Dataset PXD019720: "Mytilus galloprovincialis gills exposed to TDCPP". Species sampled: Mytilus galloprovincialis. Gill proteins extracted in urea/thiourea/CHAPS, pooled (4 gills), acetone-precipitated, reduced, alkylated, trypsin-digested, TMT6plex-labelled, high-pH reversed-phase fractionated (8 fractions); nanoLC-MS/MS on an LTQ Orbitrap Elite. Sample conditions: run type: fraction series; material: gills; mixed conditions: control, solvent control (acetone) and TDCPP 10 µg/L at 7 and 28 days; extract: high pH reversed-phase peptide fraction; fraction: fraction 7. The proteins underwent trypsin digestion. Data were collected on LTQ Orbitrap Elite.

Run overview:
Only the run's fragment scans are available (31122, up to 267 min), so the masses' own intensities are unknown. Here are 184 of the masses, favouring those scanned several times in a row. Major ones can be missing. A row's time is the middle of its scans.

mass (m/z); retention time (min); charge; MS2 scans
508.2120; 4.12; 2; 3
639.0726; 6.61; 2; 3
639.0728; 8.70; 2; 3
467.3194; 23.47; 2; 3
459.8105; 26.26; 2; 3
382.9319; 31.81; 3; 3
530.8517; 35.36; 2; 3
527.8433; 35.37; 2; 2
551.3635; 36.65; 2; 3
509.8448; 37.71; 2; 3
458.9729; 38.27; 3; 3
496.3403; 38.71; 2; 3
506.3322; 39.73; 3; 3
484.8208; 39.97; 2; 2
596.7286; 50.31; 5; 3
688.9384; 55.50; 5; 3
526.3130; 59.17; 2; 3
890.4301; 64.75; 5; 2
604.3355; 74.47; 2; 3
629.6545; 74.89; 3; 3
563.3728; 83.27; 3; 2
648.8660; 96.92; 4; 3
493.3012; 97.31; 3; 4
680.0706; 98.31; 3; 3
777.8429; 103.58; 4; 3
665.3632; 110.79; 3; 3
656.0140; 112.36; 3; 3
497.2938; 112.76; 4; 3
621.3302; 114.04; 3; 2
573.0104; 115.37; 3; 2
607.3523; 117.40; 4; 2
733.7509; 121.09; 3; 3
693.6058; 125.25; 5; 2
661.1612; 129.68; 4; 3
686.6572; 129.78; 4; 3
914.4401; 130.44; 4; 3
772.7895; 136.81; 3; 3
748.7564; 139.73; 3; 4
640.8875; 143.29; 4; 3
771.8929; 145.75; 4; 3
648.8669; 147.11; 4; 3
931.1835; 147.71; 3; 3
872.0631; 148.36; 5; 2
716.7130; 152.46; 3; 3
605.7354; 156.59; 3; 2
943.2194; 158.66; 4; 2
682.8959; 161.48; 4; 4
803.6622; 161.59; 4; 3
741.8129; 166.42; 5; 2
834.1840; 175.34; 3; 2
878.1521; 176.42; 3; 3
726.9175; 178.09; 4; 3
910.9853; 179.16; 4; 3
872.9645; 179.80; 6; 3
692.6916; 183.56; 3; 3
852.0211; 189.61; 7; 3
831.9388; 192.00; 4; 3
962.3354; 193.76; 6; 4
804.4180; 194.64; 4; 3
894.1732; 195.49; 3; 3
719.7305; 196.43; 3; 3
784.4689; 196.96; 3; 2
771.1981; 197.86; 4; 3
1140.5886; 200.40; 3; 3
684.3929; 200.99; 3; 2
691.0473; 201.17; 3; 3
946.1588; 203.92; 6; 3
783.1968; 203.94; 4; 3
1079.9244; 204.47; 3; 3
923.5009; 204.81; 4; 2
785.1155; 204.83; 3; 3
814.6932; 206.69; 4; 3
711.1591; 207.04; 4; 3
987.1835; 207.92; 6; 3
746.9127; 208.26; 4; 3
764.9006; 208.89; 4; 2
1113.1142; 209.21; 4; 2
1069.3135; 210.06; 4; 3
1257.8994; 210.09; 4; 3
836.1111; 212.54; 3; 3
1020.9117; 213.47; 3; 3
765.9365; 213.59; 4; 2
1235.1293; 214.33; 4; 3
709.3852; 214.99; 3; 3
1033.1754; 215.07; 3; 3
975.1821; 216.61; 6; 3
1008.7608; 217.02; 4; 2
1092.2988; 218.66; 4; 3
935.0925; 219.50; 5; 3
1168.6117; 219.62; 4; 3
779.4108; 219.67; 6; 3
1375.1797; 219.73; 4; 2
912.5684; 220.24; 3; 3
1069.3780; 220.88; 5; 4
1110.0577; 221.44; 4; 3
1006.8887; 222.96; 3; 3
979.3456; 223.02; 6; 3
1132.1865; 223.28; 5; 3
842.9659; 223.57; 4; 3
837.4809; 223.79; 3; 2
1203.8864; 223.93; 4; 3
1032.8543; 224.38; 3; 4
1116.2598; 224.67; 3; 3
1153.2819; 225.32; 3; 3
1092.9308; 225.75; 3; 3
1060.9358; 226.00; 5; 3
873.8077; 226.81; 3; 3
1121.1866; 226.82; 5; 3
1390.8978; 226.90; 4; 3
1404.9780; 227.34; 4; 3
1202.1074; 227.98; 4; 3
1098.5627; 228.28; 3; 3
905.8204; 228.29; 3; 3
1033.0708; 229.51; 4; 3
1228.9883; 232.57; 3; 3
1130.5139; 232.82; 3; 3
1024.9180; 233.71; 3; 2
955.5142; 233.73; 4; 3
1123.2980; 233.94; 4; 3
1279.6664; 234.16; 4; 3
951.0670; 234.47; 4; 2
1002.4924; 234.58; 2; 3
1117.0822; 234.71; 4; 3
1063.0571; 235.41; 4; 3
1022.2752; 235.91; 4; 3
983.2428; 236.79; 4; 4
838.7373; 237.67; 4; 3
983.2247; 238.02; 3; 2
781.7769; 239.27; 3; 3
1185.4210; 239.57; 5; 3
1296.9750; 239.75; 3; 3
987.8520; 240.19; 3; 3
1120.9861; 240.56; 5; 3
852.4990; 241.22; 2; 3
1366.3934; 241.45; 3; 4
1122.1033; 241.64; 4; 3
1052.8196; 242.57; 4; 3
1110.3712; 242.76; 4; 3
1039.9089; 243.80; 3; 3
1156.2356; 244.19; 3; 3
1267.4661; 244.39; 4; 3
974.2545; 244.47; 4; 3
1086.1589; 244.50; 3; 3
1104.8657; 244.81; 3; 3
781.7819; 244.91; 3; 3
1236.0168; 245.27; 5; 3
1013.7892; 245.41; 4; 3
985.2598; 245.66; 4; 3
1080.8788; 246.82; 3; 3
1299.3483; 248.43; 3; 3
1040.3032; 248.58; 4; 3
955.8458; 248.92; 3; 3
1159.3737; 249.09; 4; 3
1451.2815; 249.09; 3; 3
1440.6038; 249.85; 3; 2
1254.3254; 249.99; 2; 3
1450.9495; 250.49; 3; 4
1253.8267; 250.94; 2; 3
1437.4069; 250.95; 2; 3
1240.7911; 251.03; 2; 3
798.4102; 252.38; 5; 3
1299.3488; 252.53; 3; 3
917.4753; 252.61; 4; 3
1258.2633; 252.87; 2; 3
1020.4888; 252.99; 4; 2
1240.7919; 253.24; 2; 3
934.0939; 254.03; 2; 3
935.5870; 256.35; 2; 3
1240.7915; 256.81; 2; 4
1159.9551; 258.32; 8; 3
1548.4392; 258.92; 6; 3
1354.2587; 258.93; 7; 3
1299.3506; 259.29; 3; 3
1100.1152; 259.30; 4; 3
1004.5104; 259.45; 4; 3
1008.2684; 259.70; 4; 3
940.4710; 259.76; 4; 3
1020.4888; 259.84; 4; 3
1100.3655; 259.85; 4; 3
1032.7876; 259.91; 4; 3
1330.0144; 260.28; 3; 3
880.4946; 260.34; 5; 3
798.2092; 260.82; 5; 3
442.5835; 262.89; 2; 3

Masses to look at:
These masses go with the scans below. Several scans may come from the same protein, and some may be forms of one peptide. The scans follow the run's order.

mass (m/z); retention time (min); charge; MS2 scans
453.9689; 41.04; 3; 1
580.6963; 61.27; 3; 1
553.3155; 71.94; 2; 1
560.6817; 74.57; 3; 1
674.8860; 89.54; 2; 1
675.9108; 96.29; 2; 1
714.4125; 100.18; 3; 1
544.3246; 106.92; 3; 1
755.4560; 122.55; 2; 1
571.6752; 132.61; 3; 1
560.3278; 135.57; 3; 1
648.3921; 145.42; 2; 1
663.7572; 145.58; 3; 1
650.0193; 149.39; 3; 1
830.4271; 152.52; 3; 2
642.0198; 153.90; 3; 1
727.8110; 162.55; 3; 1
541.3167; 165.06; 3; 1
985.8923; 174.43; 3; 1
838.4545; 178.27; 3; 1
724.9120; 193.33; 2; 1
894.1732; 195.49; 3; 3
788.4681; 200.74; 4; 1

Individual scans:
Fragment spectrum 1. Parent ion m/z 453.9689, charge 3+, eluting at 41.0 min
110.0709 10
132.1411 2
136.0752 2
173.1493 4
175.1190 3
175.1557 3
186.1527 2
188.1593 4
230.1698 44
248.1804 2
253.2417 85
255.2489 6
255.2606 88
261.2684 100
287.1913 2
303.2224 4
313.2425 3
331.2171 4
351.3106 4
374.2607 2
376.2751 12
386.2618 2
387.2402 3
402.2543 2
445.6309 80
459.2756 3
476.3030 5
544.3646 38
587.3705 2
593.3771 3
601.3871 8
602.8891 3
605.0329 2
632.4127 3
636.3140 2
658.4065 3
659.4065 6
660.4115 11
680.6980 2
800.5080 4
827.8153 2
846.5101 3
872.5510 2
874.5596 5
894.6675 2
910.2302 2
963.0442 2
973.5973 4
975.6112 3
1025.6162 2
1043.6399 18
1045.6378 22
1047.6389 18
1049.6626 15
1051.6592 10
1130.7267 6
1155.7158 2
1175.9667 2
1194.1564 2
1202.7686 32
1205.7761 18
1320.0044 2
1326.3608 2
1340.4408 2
Likeliest peptide: [+229.1629]-TAGK[+229.1629]PAK[+229.1629]
P(correct): 40%
Protein: Sperm-associated antigen 17 (MGAL_10B059837, A0A8B6EU46), if the peptide is right
Assignments: {"376.2751": "y1", "544.3646": "y3", "331.2171": "b1", "402.2543": "b2", "459.2756": "b3", "303.2224": "a1", "374.2607": "a2", "230.1698": "tag ion"}

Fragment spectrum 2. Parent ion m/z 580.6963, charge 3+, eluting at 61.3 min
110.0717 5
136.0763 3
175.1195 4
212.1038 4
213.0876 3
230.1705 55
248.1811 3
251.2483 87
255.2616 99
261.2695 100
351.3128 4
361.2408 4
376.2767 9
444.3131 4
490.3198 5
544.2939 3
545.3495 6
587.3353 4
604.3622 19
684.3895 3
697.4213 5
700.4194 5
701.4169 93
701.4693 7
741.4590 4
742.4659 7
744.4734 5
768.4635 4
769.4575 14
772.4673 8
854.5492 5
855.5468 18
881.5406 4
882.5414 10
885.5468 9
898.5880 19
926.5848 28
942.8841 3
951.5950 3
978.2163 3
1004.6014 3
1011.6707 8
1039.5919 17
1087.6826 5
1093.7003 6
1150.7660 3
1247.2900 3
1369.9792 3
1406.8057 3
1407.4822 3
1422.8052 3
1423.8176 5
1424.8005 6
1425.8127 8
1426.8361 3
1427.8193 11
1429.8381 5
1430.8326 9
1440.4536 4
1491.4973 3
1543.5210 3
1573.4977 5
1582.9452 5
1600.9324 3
Likeliest peptide: [+229.1629]-GGK[+229.1629]PGAIPNNK[+229.1629]
P(correct): 99%
Protein: Sperm-associated antigen 17 (MGAL_10B059837, A0A8B6EU46)
Assignments: {"376.2767": "y1", "490.3198": "y2", "604.3622": "y3", "701.4169": "y4", "701.4693": "b3", "855.5468": "b5", "926.5848": "b6", "587.3353": "y3-NH3", "684.3895": "y4-NH3", "898.5880": "a6", "230.1705": "tag ion"}

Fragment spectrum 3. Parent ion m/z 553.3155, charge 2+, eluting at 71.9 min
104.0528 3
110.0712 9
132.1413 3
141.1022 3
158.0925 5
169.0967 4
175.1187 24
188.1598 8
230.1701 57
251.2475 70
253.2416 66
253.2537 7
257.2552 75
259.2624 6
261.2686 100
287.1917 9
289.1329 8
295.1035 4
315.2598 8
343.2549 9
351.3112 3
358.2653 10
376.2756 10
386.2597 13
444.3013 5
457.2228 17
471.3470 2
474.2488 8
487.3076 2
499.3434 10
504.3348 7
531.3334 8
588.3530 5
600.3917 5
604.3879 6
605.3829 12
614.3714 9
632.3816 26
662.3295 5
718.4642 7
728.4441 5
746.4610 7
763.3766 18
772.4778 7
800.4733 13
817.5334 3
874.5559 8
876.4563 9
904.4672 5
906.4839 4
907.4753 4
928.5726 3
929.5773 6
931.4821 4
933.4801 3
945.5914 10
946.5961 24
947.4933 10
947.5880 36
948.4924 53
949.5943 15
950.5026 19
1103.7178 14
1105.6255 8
Likeliest peptide: [+229.1629]-LTSTPAMR
P(correct): 99%
Protein: Rootletin (MGAL_10B045041, A0A8B6DSH5)
Assignments: {"175.1187": "y1", "474.2488": "y4", "662.3295": "y6", "763.3766": "y7", "343.2549": "b1", "444.3013": "b2", "531.3334": "b3", "632.3816": "b4", "800.4733": "b6", "158.0925": "y1-NH3", "289.1329": "y2-NH3", "457.2228": "y4-NH3", "614.3714": "b4-H2O", "315.2598": "a1", "604.3879": "a4", "772.4778": "a6", "1105.6255": "p", "104.0528": "immonium M", "230.1701": "tag ion"}

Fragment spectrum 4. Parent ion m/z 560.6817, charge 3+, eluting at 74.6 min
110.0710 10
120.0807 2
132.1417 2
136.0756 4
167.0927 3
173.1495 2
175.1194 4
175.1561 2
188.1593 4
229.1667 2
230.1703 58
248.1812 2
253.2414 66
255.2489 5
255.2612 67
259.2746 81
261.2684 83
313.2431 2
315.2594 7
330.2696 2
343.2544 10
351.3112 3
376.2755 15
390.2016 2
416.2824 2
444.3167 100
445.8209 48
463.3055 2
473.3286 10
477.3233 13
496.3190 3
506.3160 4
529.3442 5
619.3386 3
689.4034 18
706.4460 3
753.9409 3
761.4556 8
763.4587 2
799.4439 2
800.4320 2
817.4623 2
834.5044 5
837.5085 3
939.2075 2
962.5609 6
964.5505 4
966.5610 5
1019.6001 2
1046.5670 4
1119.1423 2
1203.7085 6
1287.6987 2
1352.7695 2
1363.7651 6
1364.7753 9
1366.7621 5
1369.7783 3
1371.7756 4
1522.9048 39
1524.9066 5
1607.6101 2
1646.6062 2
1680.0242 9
Likeliest peptide: [+229.1629]-LYK[+229.1629]QPDTK[+229.1629]
P(correct): 90%
Protein: Doublecortin domain-containing protein (MGAL_10B034924, A0A8B6HHC7)
Assignments: {"376.2755": "y1", "477.3233": "y2", "689.4034": "y4", "817.4623": "y5", "343.2544": "b1", "506.3160": "b2", "496.3190": "b4++", "1203.7085": "b6", "799.4439": "y5-H2O", "800.4320": "y5-NH3", "315.2594": "a1", "1680.0242": "p", "136.0756": "immonium Y", "230.1703": "tag ion"}

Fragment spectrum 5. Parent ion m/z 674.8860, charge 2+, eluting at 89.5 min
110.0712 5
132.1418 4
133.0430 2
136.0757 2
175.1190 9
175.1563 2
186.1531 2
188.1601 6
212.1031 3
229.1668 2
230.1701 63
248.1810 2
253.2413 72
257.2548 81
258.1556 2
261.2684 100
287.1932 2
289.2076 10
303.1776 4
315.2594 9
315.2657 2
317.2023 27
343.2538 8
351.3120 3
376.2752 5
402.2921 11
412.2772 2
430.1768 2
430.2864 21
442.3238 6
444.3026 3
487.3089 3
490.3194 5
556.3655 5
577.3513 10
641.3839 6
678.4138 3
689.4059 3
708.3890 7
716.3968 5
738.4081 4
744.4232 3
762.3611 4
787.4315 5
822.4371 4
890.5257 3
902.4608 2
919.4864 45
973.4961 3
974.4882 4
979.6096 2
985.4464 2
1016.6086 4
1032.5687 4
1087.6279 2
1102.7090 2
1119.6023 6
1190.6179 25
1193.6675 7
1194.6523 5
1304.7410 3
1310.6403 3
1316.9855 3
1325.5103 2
Likeliest peptide: [+229.1629]-SLPNMSNK[+229.1629]
P(correct): 99%
Protein: Uncharacterized protein (MGAL_10B091550, A0A8B6EZJ4)
Assignments: {"376.2752": "y1", "490.3194": "y2", "577.3513": "y3", "708.3890": "y4", "822.4371": "y5", "919.4864": "y6", "1032.5687": "y7", "317.2023": "b1", "430.2864": "b2", "641.3839": "b4", "973.4961": "b7", "902.4608": "y6-NH3", "412.2772": "b2-H2O", "289.2076": "a1", "402.2921": "a2", "430.1768": "int(PNMS)", "230.1701": "tag ion"}

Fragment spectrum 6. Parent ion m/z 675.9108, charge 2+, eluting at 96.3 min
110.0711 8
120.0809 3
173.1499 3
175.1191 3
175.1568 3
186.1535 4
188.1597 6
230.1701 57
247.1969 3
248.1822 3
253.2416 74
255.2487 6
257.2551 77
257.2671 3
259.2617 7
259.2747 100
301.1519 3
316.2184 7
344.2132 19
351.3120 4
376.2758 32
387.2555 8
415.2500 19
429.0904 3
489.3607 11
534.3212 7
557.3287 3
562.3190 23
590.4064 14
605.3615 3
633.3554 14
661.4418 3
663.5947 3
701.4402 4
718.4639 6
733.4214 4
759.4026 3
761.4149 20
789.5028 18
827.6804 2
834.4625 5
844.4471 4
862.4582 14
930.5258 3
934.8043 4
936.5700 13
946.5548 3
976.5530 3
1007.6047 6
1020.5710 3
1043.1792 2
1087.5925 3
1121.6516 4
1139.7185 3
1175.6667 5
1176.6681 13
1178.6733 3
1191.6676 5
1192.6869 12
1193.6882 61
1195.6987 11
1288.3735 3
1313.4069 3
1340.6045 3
Likeliest peptide: [+229.1629]-NAFAQTIK[+229.1629]
P(correct): 99%
Protein: Heat shock 70 kDa protein (MGAL_10B050492, A0A8B6ET28)
Assignments: {"376.2758": "y1", "489.3607": "y2", "590.4064": "y3", "718.4639": "y4", "789.5028": "y5", "936.5700": "y6", "1007.6047": "y7", "344.2132": "b1", "415.2500": "b2", "562.3190": "b3", "633.3554": "b4", "761.4149": "b5", "862.4582": "b6", "701.4402": "y4-NH3", "844.4471": "b6-H2O", "316.2184": "a1", "387.2555": "a2", "534.3212": "a3", "605.3615": "a4", "733.4214": "a5", "834.4625": "a6", "301.1519": "int(AQT)", "120.0809": "immonium F", "230.1701": "tag ion"}

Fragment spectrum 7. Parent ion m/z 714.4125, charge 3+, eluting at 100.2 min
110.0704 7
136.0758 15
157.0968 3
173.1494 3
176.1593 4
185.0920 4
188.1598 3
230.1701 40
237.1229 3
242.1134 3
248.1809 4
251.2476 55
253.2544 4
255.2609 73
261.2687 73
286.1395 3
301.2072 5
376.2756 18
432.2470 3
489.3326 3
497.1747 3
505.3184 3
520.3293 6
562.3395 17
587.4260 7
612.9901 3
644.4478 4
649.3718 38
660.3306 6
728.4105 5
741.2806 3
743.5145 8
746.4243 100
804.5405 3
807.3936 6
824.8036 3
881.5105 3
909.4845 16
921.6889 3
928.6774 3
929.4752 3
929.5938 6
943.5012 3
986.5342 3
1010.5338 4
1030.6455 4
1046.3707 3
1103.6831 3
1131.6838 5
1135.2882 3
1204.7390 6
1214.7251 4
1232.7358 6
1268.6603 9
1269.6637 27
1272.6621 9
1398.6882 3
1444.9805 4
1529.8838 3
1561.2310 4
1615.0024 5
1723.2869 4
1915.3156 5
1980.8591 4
Likeliest peptide: [+229.1629]-K[+229.1629]GVWTTTYPSGEK[+229.1629]
P(correct): 99%
Protein: Sperm-associated antigen 17 (MGAL_10B059837, A0A8B6EU46)
Assignments: {"376.2756": "y1", "505.3184": "y2", "562.3395": "y3", "649.3718": "y4", "746.4243": "y5", "909.4845": "y6", "1010.5338": "y7", "1398.6882": "y10", "587.4260": "b1", "644.4478": "b2", "743.5145": "b3", "929.5938": "b4", "1030.6455": "b5", "1131.6838": "b6", "1232.7358": "b7", "728.4105": "y5-H2O", "1214.7251": "b7-H2O", "1204.7390": "a7", "242.1134": "int(PSG)", "136.0758": "immonium Y", "230.1701": "tag ion"}

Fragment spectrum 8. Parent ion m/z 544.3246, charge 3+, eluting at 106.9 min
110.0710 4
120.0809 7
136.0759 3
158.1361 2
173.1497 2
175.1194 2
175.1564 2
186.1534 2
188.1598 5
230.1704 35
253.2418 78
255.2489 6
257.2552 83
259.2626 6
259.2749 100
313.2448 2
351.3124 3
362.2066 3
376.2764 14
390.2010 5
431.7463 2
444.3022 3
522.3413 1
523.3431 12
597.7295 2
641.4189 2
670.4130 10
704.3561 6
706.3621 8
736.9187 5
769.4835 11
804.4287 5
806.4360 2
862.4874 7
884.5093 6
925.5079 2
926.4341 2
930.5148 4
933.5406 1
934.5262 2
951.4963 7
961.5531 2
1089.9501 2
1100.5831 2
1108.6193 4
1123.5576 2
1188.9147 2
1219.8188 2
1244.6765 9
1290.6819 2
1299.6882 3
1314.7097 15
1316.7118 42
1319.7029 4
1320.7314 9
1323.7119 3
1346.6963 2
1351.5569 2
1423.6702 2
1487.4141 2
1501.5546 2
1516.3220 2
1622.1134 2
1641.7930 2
Likeliest peptide: [+229.1629]-C[+57.0215]K[+229.1629]DVFFK[+229.1629]
P(correct): 90%
Protein: Heat shock 70 kDa protein (MGAL_10B050492, A0A8B6ET28)
Assignments: {"376.2764": "y1", "523.3431": "y2", "670.4130": "y3", "769.4835": "y4", "884.5093": "y5", "390.2010": "b1", "862.4874": "b3", "431.7463": "b3++", "961.5531": "b4", "1108.6193": "b5", "362.2066": "a1", "120.0809": "immonium F", "230.1704": "tag ion"}

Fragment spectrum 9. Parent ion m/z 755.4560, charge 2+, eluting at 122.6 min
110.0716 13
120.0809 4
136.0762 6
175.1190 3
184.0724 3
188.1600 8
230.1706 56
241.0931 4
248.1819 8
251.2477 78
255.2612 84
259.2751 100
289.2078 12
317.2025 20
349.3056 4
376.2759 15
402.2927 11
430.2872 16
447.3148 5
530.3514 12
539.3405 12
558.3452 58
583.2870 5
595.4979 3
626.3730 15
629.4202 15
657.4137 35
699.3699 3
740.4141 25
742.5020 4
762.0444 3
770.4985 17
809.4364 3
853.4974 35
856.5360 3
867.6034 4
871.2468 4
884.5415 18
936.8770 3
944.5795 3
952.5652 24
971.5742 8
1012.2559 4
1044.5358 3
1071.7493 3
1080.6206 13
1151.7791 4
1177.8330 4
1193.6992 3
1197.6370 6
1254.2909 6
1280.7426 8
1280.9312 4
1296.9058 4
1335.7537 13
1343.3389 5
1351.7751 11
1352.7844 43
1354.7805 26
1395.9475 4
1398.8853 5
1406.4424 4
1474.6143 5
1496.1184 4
Likeliest peptide: [+229.1629]-SLQVLNSYK[+229.1629]
P(correct): 99%
Protein: Cilia- and flagella-associated protein 263 (MGAL_10B007640, A0A8B6G7C8)
Assignments: {"376.2759": "y1", "539.3405": "y2", "626.3730": "y3", "740.4141": "y4", "853.4974": "y5", "952.5652": "y6", "1080.6206": "y7", "1193.6992": "y8", "317.2025": "b1", "430.2872": "b2", "558.3452": "b3", "657.4137": "b4", "770.4985": "b5", "884.5415": "b6", "971.5742": "b7", "289.2078": "a1", "402.2927": "a2", "530.3514": "a3", "629.4202": "a4", "742.5020": "a5", "136.0762": "immonium Y", "230.1706": "tag ion"}

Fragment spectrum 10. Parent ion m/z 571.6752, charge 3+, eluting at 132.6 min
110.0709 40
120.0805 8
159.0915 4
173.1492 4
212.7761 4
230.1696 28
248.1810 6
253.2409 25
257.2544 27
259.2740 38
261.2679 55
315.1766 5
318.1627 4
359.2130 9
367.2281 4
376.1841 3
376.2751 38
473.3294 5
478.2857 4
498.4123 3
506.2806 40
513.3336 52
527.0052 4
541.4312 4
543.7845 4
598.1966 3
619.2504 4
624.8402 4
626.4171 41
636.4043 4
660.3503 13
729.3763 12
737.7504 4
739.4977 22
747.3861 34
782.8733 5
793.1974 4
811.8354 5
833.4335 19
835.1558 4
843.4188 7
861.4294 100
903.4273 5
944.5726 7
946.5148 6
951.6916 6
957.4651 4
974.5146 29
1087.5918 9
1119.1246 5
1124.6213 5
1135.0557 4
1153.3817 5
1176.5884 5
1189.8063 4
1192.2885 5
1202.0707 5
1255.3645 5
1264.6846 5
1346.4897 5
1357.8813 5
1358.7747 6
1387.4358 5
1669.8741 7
Likeliest peptide: [+229.1629]-EFPGSNILLHK[+229.1629]
P(correct): 99%
Protein: Uncharacterized protein (MGAL_10B091550, A0A8B6EZJ4)
Assignments: {"376.2751": "y1", "513.3336": "y2", "626.4171": "y3", "739.4977": "y4", "359.2130": "b1", "506.2806": "b2", "660.3503": "b4", "747.3861": "b5", "861.4294": "b6", "974.5146": "b7", "1087.5918": "b8", "729.3763": "b5-H2O", "843.4188": "b6-H2O", "478.2857": "a2", "833.4335": "a6", "946.5148": "a7", "110.0709": "immonium H", "120.0805": "immonium F", "230.1696": "tag ion"}

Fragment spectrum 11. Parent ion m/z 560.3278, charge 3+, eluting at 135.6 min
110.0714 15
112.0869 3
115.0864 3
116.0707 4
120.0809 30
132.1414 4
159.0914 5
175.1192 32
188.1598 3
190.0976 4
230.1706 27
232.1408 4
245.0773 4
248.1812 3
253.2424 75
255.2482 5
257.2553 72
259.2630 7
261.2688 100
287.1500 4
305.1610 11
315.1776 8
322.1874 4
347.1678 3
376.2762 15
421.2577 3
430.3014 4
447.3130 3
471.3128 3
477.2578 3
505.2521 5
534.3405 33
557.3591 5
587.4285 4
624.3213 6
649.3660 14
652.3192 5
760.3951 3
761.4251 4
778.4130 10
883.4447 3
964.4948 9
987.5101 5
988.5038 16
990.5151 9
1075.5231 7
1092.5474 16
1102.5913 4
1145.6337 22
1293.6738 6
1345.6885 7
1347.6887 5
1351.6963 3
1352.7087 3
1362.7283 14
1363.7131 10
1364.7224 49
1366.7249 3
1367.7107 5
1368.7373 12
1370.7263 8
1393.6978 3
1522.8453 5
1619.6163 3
Likeliest peptide: [+229.1629]-K[+229.1629]QWEDLVFR
P(correct): 99%
Protein: STE20-like kinase (MGAL_10B065022, A0A8B6CCH4)
Assignments: {"175.1192": "y1", "322.1874": "y2", "421.2577": "y3", "534.3405": "y4", "649.3660": "y5", "778.4130": "y6", "964.4948": "y7", "1092.5474": "y8", "587.4285": "b1", "1145.6337": "b5", "305.1610": "y2-NH3", "760.3951": "y6-H2O", "1075.5231": "y8-NH3", "112.0869": "immonium R-NH3", "120.0809": "immonium F", "159.0914": "immonium W", "230.1706": "tag ion"}

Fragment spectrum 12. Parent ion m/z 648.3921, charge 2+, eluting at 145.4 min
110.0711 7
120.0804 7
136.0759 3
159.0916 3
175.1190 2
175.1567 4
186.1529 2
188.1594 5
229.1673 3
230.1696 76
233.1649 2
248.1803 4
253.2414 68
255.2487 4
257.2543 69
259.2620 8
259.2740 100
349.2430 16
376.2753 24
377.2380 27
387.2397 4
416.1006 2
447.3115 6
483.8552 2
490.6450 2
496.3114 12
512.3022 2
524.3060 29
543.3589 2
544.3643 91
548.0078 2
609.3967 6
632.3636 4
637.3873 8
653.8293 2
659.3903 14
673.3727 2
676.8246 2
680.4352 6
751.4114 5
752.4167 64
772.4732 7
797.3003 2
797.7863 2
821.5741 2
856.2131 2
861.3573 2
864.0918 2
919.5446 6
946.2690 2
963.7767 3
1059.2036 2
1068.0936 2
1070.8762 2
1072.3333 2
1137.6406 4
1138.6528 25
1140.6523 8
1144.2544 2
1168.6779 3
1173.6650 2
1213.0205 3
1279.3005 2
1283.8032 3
Likeliest peptide: [+229.1629]-FFIDPAK[+229.1629]
P(correct): 99%
Protein: H/ACA ribonucleoprotein complex subunit (MGAL_10B022677, A0A8B6EHI7)
Assignments: {"376.2753": "y1", "447.3115": "y2", "544.3643": "y3", "659.3903": "y4", "772.4732": "y5", "919.5446": "y6", "377.2380": "b1", "524.3060": "b2", "637.3873": "b3", "752.4167": "b4", "349.2430": "a1", "496.3114": "a2", "609.3967": "a3", "120.0804": "immonium F", "230.1696": "tag ion"}

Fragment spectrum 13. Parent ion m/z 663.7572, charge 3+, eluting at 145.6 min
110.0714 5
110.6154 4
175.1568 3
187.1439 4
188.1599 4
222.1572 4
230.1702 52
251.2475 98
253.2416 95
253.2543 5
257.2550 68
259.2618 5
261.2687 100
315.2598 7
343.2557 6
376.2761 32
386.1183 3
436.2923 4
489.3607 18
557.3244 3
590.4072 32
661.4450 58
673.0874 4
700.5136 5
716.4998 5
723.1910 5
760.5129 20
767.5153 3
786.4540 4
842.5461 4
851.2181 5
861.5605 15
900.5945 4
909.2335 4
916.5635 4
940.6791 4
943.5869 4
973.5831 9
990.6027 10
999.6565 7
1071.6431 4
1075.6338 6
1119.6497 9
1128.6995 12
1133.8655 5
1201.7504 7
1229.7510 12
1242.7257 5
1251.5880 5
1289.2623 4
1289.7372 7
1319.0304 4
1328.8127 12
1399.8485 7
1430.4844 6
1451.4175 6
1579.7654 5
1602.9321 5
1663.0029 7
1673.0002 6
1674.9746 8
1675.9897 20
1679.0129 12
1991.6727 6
Likeliest peptide: [+229.1629]-IK[+229.1629]GLEETVATLK[+229.1629]
P(correct): 99%
Protein: Rootletin (MGAL_10B045041, A0A8B6DSH5)
Assignments: {"376.2761": "y1", "489.3607": "y2", "590.4072": "y3", "661.4450": "y4", "760.5129": "y5", "861.5605": "y6", "990.6027": "y7", "1119.6497": "y8", "1289.7372": "y10", "343.2557": "b1", "700.5136": "b2", "999.6565": "b5", "1128.6995": "b6", "1229.7510": "b7", "1328.8127": "b8", "1399.8485": "b9", "973.5831": "y7-NH3", "315.2598": "a1", "1201.7504": "a7", "230.1702": "tag ion"}

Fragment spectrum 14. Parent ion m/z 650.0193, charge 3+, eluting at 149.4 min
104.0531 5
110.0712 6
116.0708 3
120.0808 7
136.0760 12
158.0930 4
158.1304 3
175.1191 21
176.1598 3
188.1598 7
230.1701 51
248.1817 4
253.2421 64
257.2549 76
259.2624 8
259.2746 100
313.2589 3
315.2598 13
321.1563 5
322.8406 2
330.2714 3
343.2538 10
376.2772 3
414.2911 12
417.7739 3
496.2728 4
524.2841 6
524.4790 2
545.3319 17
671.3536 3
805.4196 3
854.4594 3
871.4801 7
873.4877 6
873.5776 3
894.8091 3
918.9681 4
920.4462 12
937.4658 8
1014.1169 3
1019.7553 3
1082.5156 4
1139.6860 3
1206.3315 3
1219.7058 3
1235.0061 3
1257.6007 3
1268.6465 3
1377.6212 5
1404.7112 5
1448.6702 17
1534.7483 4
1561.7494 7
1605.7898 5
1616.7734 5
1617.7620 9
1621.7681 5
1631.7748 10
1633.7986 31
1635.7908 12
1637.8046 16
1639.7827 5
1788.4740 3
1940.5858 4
Likeliest peptide: [+229.1629]-LAMMEDK[+229.1629]FSVYR
P(correct): 99%
Protein: Succinate dehydrogenase [ubiquinone] iron-sulfur subunit, mitochondrial (MGAL_10B013957, A0A8B6BH70)
Assignments: {"175.1191": "y1", "524.2841": "y4", "671.3536": "y5", "1534.7483": "y10", "1605.7898": "y11", "343.2538": "b1", "414.2911": "b2", "545.3319": "b3", "805.4196": "b5", "920.4462": "b6", "158.0930": "y1-NH3", "321.1563": "y2-NH3", "315.2598": "a1", "104.0531": "immonium M", "120.0808": "immonium F", "136.0760": "immonium Y", "230.1701": "tag ion"}

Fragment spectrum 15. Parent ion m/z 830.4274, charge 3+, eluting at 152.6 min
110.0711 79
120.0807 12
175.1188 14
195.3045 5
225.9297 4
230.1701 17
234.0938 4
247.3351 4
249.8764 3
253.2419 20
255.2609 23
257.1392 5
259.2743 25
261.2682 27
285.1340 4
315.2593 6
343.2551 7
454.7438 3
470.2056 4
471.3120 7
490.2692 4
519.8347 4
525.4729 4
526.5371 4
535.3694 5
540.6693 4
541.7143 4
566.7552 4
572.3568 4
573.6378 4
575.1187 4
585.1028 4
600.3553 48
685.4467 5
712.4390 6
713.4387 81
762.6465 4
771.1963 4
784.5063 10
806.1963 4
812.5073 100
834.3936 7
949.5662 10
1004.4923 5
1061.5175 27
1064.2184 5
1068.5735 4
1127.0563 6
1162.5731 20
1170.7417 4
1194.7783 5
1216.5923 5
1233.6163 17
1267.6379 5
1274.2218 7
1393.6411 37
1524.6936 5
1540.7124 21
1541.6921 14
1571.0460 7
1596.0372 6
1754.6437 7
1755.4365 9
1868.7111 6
Likeliest peptide: [+229.1629]-LQELVHFC[+57.0215]ATGGLSQSEIDR
P(correct): 99%
Protein: Sperm-associated antigen 17 (MGAL_10B059837, A0A8B6EU46)
Assignments: {"175.1188": "y1", "834.3936": "y7", "1004.4923": "y9", "1061.5175": "y10", "1162.5731": "y11", "1233.6163": "y12", "1393.6411": "y13", "1540.7124": "y14", "343.2551": "b1", "471.3120": "b2", "600.3553": "b3", "713.4387": "b4", "812.5073": "b5", "949.5662": "b6", "1216.5923": "y12-NH3", "315.2593": "a1", "572.3568": "a3", "685.4467": "a4", "257.1392": "int(HF-CO)", "285.1340": "int(HF)", "110.0711": "immonium H", "120.0807": "immonium F", "230.1701": "tag ion"}

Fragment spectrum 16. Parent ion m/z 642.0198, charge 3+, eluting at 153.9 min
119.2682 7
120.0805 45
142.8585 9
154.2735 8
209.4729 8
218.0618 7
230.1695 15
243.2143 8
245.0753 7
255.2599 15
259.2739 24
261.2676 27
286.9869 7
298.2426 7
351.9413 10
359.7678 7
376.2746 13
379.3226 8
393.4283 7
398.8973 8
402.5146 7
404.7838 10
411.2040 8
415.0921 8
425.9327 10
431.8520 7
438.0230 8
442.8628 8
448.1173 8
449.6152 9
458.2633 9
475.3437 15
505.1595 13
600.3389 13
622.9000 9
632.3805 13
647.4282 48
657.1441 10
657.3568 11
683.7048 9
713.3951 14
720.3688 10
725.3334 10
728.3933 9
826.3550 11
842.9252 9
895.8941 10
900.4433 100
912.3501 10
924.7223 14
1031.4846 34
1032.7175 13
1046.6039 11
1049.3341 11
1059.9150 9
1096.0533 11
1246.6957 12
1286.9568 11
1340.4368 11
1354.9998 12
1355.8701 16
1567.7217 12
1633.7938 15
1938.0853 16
Likeliest peptide: [+229.1629]-MPAAGAGDMFVATVK[+229.1629]
P(correct): 99%
Protein: Large ribosomal subunit protein uL14 (AM593_04477, A0A3R5Q2L8)
Assignments: {"376.2746": "y1", "475.3437": "y2", "647.4282": "y4", "458.2633": "b2", "600.3389": "b4", "657.3568": "b5", "728.3933": "b6", "900.4433": "b8", "1031.4846": "b9", "120.0805": "immonium F", "230.1695": "tag ion"}

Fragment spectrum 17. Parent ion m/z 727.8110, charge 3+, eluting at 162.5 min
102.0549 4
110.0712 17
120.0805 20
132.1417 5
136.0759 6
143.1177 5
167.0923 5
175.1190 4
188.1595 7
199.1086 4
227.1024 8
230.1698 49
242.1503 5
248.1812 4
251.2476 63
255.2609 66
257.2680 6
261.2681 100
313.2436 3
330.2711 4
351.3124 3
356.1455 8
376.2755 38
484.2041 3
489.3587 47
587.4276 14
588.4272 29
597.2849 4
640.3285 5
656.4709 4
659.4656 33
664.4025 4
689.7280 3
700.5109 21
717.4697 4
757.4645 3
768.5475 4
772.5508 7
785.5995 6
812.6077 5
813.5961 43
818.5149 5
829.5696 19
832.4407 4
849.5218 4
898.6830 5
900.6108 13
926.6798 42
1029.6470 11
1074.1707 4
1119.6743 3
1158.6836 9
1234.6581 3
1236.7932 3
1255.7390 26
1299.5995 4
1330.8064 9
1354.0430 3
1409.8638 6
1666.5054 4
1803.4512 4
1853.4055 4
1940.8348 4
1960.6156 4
Likeliest peptide: [+229.1629]-K[+229.1629]IIIPEEAGLAVLK[+229.1629]
P(correct): 80%
Other possibilities: [+229.1629]-K[+229.1629]LIIPEEAGLAVLK[+229.1629] - 20%
The I/L forms fit the peaks equally well.
Protein: Heat shock 70 kDa protein (MGAL_10B050492, A0A8B6ET28)
Assignments for the leading candidate: {"376.2755": "y1", "489.3587": "y2", "588.4272": "y3", "659.4656": "y4", "772.5508": "y5", "829.5696": "y6", "900.6108": "y7", "1029.6470": "y8", "1158.6836": "y9", "1255.7390": "y10", "587.4276": "b1", "700.5109": "b2", "813.5961": "b3", "926.6798": "b4", "1409.8638": "b9", "785.5995": "a3", "898.6830": "a4", "199.1086": "int(PE-CO)", "227.1024": "int(PE)", "242.1503": "int(AGL)", "356.1455": "int(PEE)", "484.2041": "int(PEEAG)", "597.2849": "int(PEEAGL)", "102.0549": "immonium E", "230.1698": "tag ion"}
Probable co-eluting peptide: [+229.1629]-DFK[+229.1629]PISTLTEVIK[+229.1629]/3 at m/z 726.78, with y4 717.4697, y5 818.5149, b3 849.5218, y8 1119.6743

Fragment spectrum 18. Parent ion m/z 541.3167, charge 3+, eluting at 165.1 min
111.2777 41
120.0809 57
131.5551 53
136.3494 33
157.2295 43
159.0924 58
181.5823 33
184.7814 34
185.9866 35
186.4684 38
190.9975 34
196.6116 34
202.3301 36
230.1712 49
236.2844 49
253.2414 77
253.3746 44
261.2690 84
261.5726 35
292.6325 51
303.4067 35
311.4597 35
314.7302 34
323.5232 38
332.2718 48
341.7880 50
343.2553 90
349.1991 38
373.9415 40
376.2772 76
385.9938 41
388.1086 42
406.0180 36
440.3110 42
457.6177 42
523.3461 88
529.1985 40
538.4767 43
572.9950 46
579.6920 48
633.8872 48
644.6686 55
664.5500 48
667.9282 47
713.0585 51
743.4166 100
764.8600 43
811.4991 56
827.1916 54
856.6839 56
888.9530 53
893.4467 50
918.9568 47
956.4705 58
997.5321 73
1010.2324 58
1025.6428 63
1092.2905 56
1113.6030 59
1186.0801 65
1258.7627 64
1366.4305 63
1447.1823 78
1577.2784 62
Likeliest peptide: [+229.1629]-IPSTDAWVFK[+229.1629]
P(correct): 95%
Protein: alpha-L-fucosidase (MGAL_10B088636, A0A8B6GCL5)
Assignments: {"376.2772": "y1", "523.3461": "y2", "343.2553": "b1", "440.3110": "b2", "743.4166": "b5", "120.0809": "immonium F", "159.0924": "immonium W", "230.1712": "tag ion"}

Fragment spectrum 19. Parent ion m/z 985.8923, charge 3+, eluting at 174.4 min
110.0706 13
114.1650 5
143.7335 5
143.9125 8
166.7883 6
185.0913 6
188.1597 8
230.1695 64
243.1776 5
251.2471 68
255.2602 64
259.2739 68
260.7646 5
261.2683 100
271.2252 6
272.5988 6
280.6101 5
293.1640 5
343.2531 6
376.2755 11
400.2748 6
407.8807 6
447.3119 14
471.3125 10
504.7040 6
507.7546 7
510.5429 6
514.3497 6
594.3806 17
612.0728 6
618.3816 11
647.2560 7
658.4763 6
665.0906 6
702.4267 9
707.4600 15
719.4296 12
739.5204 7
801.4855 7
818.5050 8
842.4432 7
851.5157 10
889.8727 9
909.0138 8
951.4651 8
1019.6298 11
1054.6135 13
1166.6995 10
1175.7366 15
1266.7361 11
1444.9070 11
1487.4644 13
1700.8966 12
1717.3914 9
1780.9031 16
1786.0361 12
Likeliest peptide: [+229.1629]-LGAFTVK[+229.1629]PETGDDITTGSLFAK[+229.1629]
P(correct): 99%
Protein: DNA-repair protein XRCC1 (MGAL_10B029532, A0A8B6CU36)
Assignments: {"376.2755": "y1", "447.3119": "y2", "594.3806": "y3", "707.4600": "y4", "851.5157": "y6", "1166.6995": "y9", "842.4432": "y14++", "1780.9031": "y15", "343.2531": "b1", "400.2748": "b2", "471.3125": "b3", "618.3816": "b4", "719.4296": "b5", "818.5050": "b6", "230.1695": "tag ion"}

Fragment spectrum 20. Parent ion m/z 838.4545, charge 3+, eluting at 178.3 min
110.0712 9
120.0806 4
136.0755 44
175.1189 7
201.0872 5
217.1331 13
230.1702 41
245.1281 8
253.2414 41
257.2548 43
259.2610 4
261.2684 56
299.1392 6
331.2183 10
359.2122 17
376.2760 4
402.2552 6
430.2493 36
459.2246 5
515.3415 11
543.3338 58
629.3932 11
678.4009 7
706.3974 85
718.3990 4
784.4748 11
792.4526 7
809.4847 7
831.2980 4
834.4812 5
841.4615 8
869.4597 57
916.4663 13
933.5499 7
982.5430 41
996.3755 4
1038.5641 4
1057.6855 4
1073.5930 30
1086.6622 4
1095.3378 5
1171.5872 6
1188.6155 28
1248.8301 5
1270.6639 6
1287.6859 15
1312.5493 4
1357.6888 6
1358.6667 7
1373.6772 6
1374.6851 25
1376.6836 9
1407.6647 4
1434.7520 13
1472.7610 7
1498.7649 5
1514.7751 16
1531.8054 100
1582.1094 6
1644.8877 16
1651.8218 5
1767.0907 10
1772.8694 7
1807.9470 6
Likeliest peptide: [+229.1629]-EAIYYLPFVDTYYNK[+229.1629]R
P(correct): 99%
Protein: Sperm-associated antigen 17 (MGAL_10B059837, A0A8B6EU46)
Assignments: {"175.1189": "y1", "809.4847": "y4", "1073.5930": "y6", "1188.6155": "y7", "1287.6859": "y8", "1434.7520": "y9", "1531.8054": "y10", "1644.8877": "y11", "1807.9470": "y12", "359.2122": "b1", "430.2493": "b2", "543.3338": "b3", "706.3974": "b4", "869.4597": "b5", "982.5430": "b6", "629.3932": "y3-NH3", "792.4526": "y4-NH3", "1171.5872": "y7-NH3", "1270.6639": "y8-NH3", "1514.7751": "y10-NH3", "331.2183": "a1", "402.2552": "a2", "515.3415": "a3", "678.4009": "a4", "841.4615": "a5", "217.1331": "int(PF-CO)", "245.1281": "int(PF)", "459.2246": "int(PFVD)", "120.0806": "immonium F", "136.0755": "immonium Y", "230.1702": "tag ion"}

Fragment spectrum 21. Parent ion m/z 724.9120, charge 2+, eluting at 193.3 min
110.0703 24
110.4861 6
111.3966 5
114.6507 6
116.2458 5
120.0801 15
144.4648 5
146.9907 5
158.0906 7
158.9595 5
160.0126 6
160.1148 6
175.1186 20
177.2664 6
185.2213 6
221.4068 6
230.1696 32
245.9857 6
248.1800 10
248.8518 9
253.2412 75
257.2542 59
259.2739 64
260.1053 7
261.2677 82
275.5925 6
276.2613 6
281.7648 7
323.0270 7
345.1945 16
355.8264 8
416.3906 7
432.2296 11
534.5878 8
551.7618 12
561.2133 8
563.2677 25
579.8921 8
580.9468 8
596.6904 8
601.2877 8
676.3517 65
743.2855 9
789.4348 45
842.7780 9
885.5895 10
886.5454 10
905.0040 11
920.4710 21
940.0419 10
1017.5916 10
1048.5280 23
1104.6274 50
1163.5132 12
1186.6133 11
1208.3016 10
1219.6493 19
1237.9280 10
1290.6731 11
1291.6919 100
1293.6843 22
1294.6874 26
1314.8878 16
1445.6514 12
Likeliest peptide: [+229.1629]-DSMLIMQLLR
P(correct): 99%
Protein: 14-3-3 protein gamma/eta (MGAL_10B084759, A0A8B6CDR3)
Assignments: {"175.1186": "y1", "886.5454": "y7", "1017.5916": "y8", "1104.6274": "y9", "345.1945": "b1", "432.2296": "b2", "563.2677": "b3", "676.3517": "b4", "789.4348": "b5", "920.4710": "b6", "1048.5280": "b7", "158.0906": "y1-NH3", "230.1696": "tag ion"}

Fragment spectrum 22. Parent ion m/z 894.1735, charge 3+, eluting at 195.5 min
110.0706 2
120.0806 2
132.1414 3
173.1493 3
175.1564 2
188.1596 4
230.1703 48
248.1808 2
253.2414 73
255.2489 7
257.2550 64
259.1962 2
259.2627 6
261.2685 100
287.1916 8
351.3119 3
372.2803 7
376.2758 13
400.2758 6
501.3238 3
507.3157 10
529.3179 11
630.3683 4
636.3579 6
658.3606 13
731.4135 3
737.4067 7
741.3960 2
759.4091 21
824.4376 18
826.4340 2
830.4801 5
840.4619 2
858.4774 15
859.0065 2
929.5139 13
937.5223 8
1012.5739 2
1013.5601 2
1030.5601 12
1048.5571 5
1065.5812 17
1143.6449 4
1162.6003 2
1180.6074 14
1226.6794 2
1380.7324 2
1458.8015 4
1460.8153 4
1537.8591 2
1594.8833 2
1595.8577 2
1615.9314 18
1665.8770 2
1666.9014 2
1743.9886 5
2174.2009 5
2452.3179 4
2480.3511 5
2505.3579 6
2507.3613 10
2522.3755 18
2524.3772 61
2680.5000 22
Likeliest peptide: [+229.1629]-GLEETVATLK[+229.1629]DQLSTEMK[+229.1629]
P(correct): 99%
Protein: Rootletin (MGAL_10B045041, A0A8B6DSH5)
Assignments: {"376.2758": "y1", "507.3157": "y2", "636.3579": "y3", "737.4067": "y4", "824.4376": "y5", "937.5223": "y6", "1065.5812": "y7", "1180.6074": "y8", "1537.8591": "y9", "287.1916": "b1", "400.2758": "b2", "529.3179": "b3", "658.3606": "b4", "759.4091": "b5", "858.4774": "b6", "929.5139": "b7", "1030.5601": "b8", "1143.6449": "b9", "1615.9314": "b11", "1743.9886": "b12", "2174.2009": "b16", "1048.5571": "y7-NH3", "1162.6003": "y8-H2O", "741.3960": "b5-H2O", "840.4619": "b6-H2O", "259.1962": "a1", "372.2803": "a2", "501.3238": "a3", "630.3683": "a4", "731.4135": "a5", "830.4801": "a6", "2680.5000": "p", "230.1703": "tag ion"}

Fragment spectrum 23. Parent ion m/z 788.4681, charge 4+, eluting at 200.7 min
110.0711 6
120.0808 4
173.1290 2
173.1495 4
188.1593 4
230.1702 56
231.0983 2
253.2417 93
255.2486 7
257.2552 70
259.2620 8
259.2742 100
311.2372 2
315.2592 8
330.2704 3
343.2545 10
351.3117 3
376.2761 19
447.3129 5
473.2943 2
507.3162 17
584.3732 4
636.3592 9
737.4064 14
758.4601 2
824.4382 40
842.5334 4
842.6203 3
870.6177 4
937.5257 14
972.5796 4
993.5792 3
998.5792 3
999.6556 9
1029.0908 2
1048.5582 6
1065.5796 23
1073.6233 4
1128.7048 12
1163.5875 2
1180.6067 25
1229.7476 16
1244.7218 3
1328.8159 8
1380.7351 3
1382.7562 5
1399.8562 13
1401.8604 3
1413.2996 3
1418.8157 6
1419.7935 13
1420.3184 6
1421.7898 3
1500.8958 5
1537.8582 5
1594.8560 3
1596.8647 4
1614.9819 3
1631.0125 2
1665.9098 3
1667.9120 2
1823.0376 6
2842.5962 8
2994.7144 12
Relative to scan 22, the neutral mass is about 470.34 Da heavier. Shared peaks include scan 22's y2, y3, y4, y5, y6, y7, y8 and y9. Shifted by that mass: that scan's b2 to 870.6177 (b4 here), b3 to 999.6556 (b5 here), b4 to 1128.7048 (b6 here), b5 to 1229.7476 (b7 here), b6 to 1328.8159 (b8 here).
Likeliest peptide: [+229.1629]-IK[+229.1629]GLEETVATLK[+229.1629]DQLSTEMK[+229.1629]
P(correct): 99%
Protein: Rootletin (MGAL_10B045041, A0A8B6DSH5)
Assignments: {"376.2761": "y1", "507.3162": "y2", "636.3592": "y3", "737.4064": "y4", "824.4382": "y5", "937.5257": "y6", "1065.5796": "y7", "1180.6067": "y8", "1537.8582": "y9", "1823.0376": "y12", "343.2545": "b1", "870.6177": "b4", "999.6556": "b5", "1128.7048": "b6", "1229.7476": "b7", "1328.8159": "b8", "1399.8562": "b9", "1500.8958": "b10", "1048.5582": "y7-NH3", "1163.5875": "y8-NH3", "315.2592": "a1", "842.6203": "a4", "230.1702": "tag ion"}

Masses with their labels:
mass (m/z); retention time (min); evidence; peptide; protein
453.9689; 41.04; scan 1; [+229.1629]-TAGK[+229.1629]PAK[+229.1629] (only a guess); Sperm-associated antigen 17 (A0A8B6EU46), if the peptide is right
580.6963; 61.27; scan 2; [+229.1629]-GGK[+229.1629]PGAIPNNK[+229.1629]; Sperm-associated antigen 17 (A0A8B6EU46)
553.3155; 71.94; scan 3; [+229.1629]-LTSTPAMR; Rootletin (A0A8B6DSH5)
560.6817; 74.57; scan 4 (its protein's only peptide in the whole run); [+229.1629]-LYK[+229.1629]QPDTK[+229.1629]; Doublecortin domain-containing protein (A0A8B6HHC7) (rests on one peptide)
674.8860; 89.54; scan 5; [+229.1629]-SLPNMSNK[+229.1629]; Uncharacterized protein (A0A8B6EZJ4)
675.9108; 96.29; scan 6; [+229.1629]-NAFAQTIK[+229.1629]; Heat shock 70 kDa protein (A0A8B6ET28)
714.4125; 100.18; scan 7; [+229.1629]-K[+229.1629]GVWTTTYPSGEK[+229.1629]; Sperm-associated antigen 17 (A0A8B6EU46)
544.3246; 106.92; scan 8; [+229.1629]-C[+57.0215]K[+229.1629]DVFFK[+229.1629]; Heat shock 70 kDa protein (A0A8B6ET28)
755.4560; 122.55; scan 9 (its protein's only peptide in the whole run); [+229.1629]-SLQVLNSYK[+229.1629]; Cilia- and flagella-associated protein 263 (A0A8B6G7C8) (rests on one peptide)
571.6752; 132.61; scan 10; [+229.1629]-EFPGSNILLHK[+229.1629]; Uncharacterized protein (A0A8B6EZJ4)
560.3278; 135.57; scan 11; [+229.1629]-K[+229.1629]QWEDLVFR; STE20-like kinase (A0A8B6CCH4)
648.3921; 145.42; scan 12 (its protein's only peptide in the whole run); [+229.1629]-FFIDPAK[+229.1629]; H/ACA ribonucleoprotein complex subunit (A0A8B6EHI7) (rests on one peptide)
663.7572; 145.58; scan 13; [+229.1629]-IK[+229.1629]GLEETVATLK[+229.1629]; Rootletin (A0A8B6DSH5)
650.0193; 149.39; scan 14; [+229.1629]-LAMMEDK[+229.1629]FSVYR; Succinate dehydrogenase [ubiquinone] iron-sulfur subunit, mitochondrial (A0A8B6BH70)
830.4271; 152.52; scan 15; [+229.1629]-LQELVHFC[+57.0215]ATGGLSQSEIDR; Sperm-associated antigen 17 (A0A8B6EU46)
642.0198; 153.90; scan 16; [+229.1629]-MPAAGAGDMFVATVK[+229.1629]; Large ribosomal subunit protein uL14 (A0A3R5Q2L8)
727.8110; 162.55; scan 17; [+229.1629]-K[+229.1629]IIIPEEAGLAVLK[+229.1629] (I or L uncertain); Heat shock 70 kDa protein (A0A8B6ET28)
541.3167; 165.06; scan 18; [+229.1629]-IPSTDAWVFK[+229.1629]; alpha-L-fucosidase (A0A8B6GCL5)
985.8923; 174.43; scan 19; [+229.1629]-LGAFTVK[+229.1629]PETGDDITTGSLFAK[+229.1629]; DNA-repair protein XRCC1 (A0A8B6CU36)
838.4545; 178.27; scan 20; [+229.1629]-EAIYYLPFVDTYYNK[+229.1629]R; Sperm-associated antigen 17 (A0A8B6EU46)
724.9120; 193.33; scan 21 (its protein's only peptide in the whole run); [+229.1629]-DSMLIMQLLR; 14-3-3 protein gamma/eta (A0A8B6CDR3) (rests on one peptide)
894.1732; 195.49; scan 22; [+229.1629]-GLEETVATLK[+229.1629]DQLSTEMK[+229.1629]; Rootletin (A0A8B6DSH5)
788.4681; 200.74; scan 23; [+229.1629]-IK[+229.1629]GLEETVATLK[+229.1629]DQLSTEMK[+229.1629]; Rootletin (A0A8B6DSH5)

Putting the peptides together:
- Scans 2, 7, 15 and 20: 4 peptides of Sperm-associated antigen 17 (MGAL_10B059837, A0A8B6EU46). These scans cover residues 563-582, 833-848, 1409-1421 and 2115-2125 of its 2310 residues. Scan 1 may belong here too.
- Scans 3, 13, 22 and 23: 4 peptides of Rootletin (MGAL_10B045041, A0A8B6DSH5). These scans cover residues 82-101 and 180-187 of its 201 residues.
- Scans 5 and 10: 2 peptides of Uncharacterized protein (MGAL_10B091550, A0A8B6EZJ4). These scans cover residues 64-74 and 223-230 of its 333 residues.
- Scans 6, 8 and 17: 3 peptides of Heat shock 70 kDa protein (MGAL_10B050492, A0A8B6ET28). These scans cover residues 209-216, 411-424 and 472-478 of its 578 residues.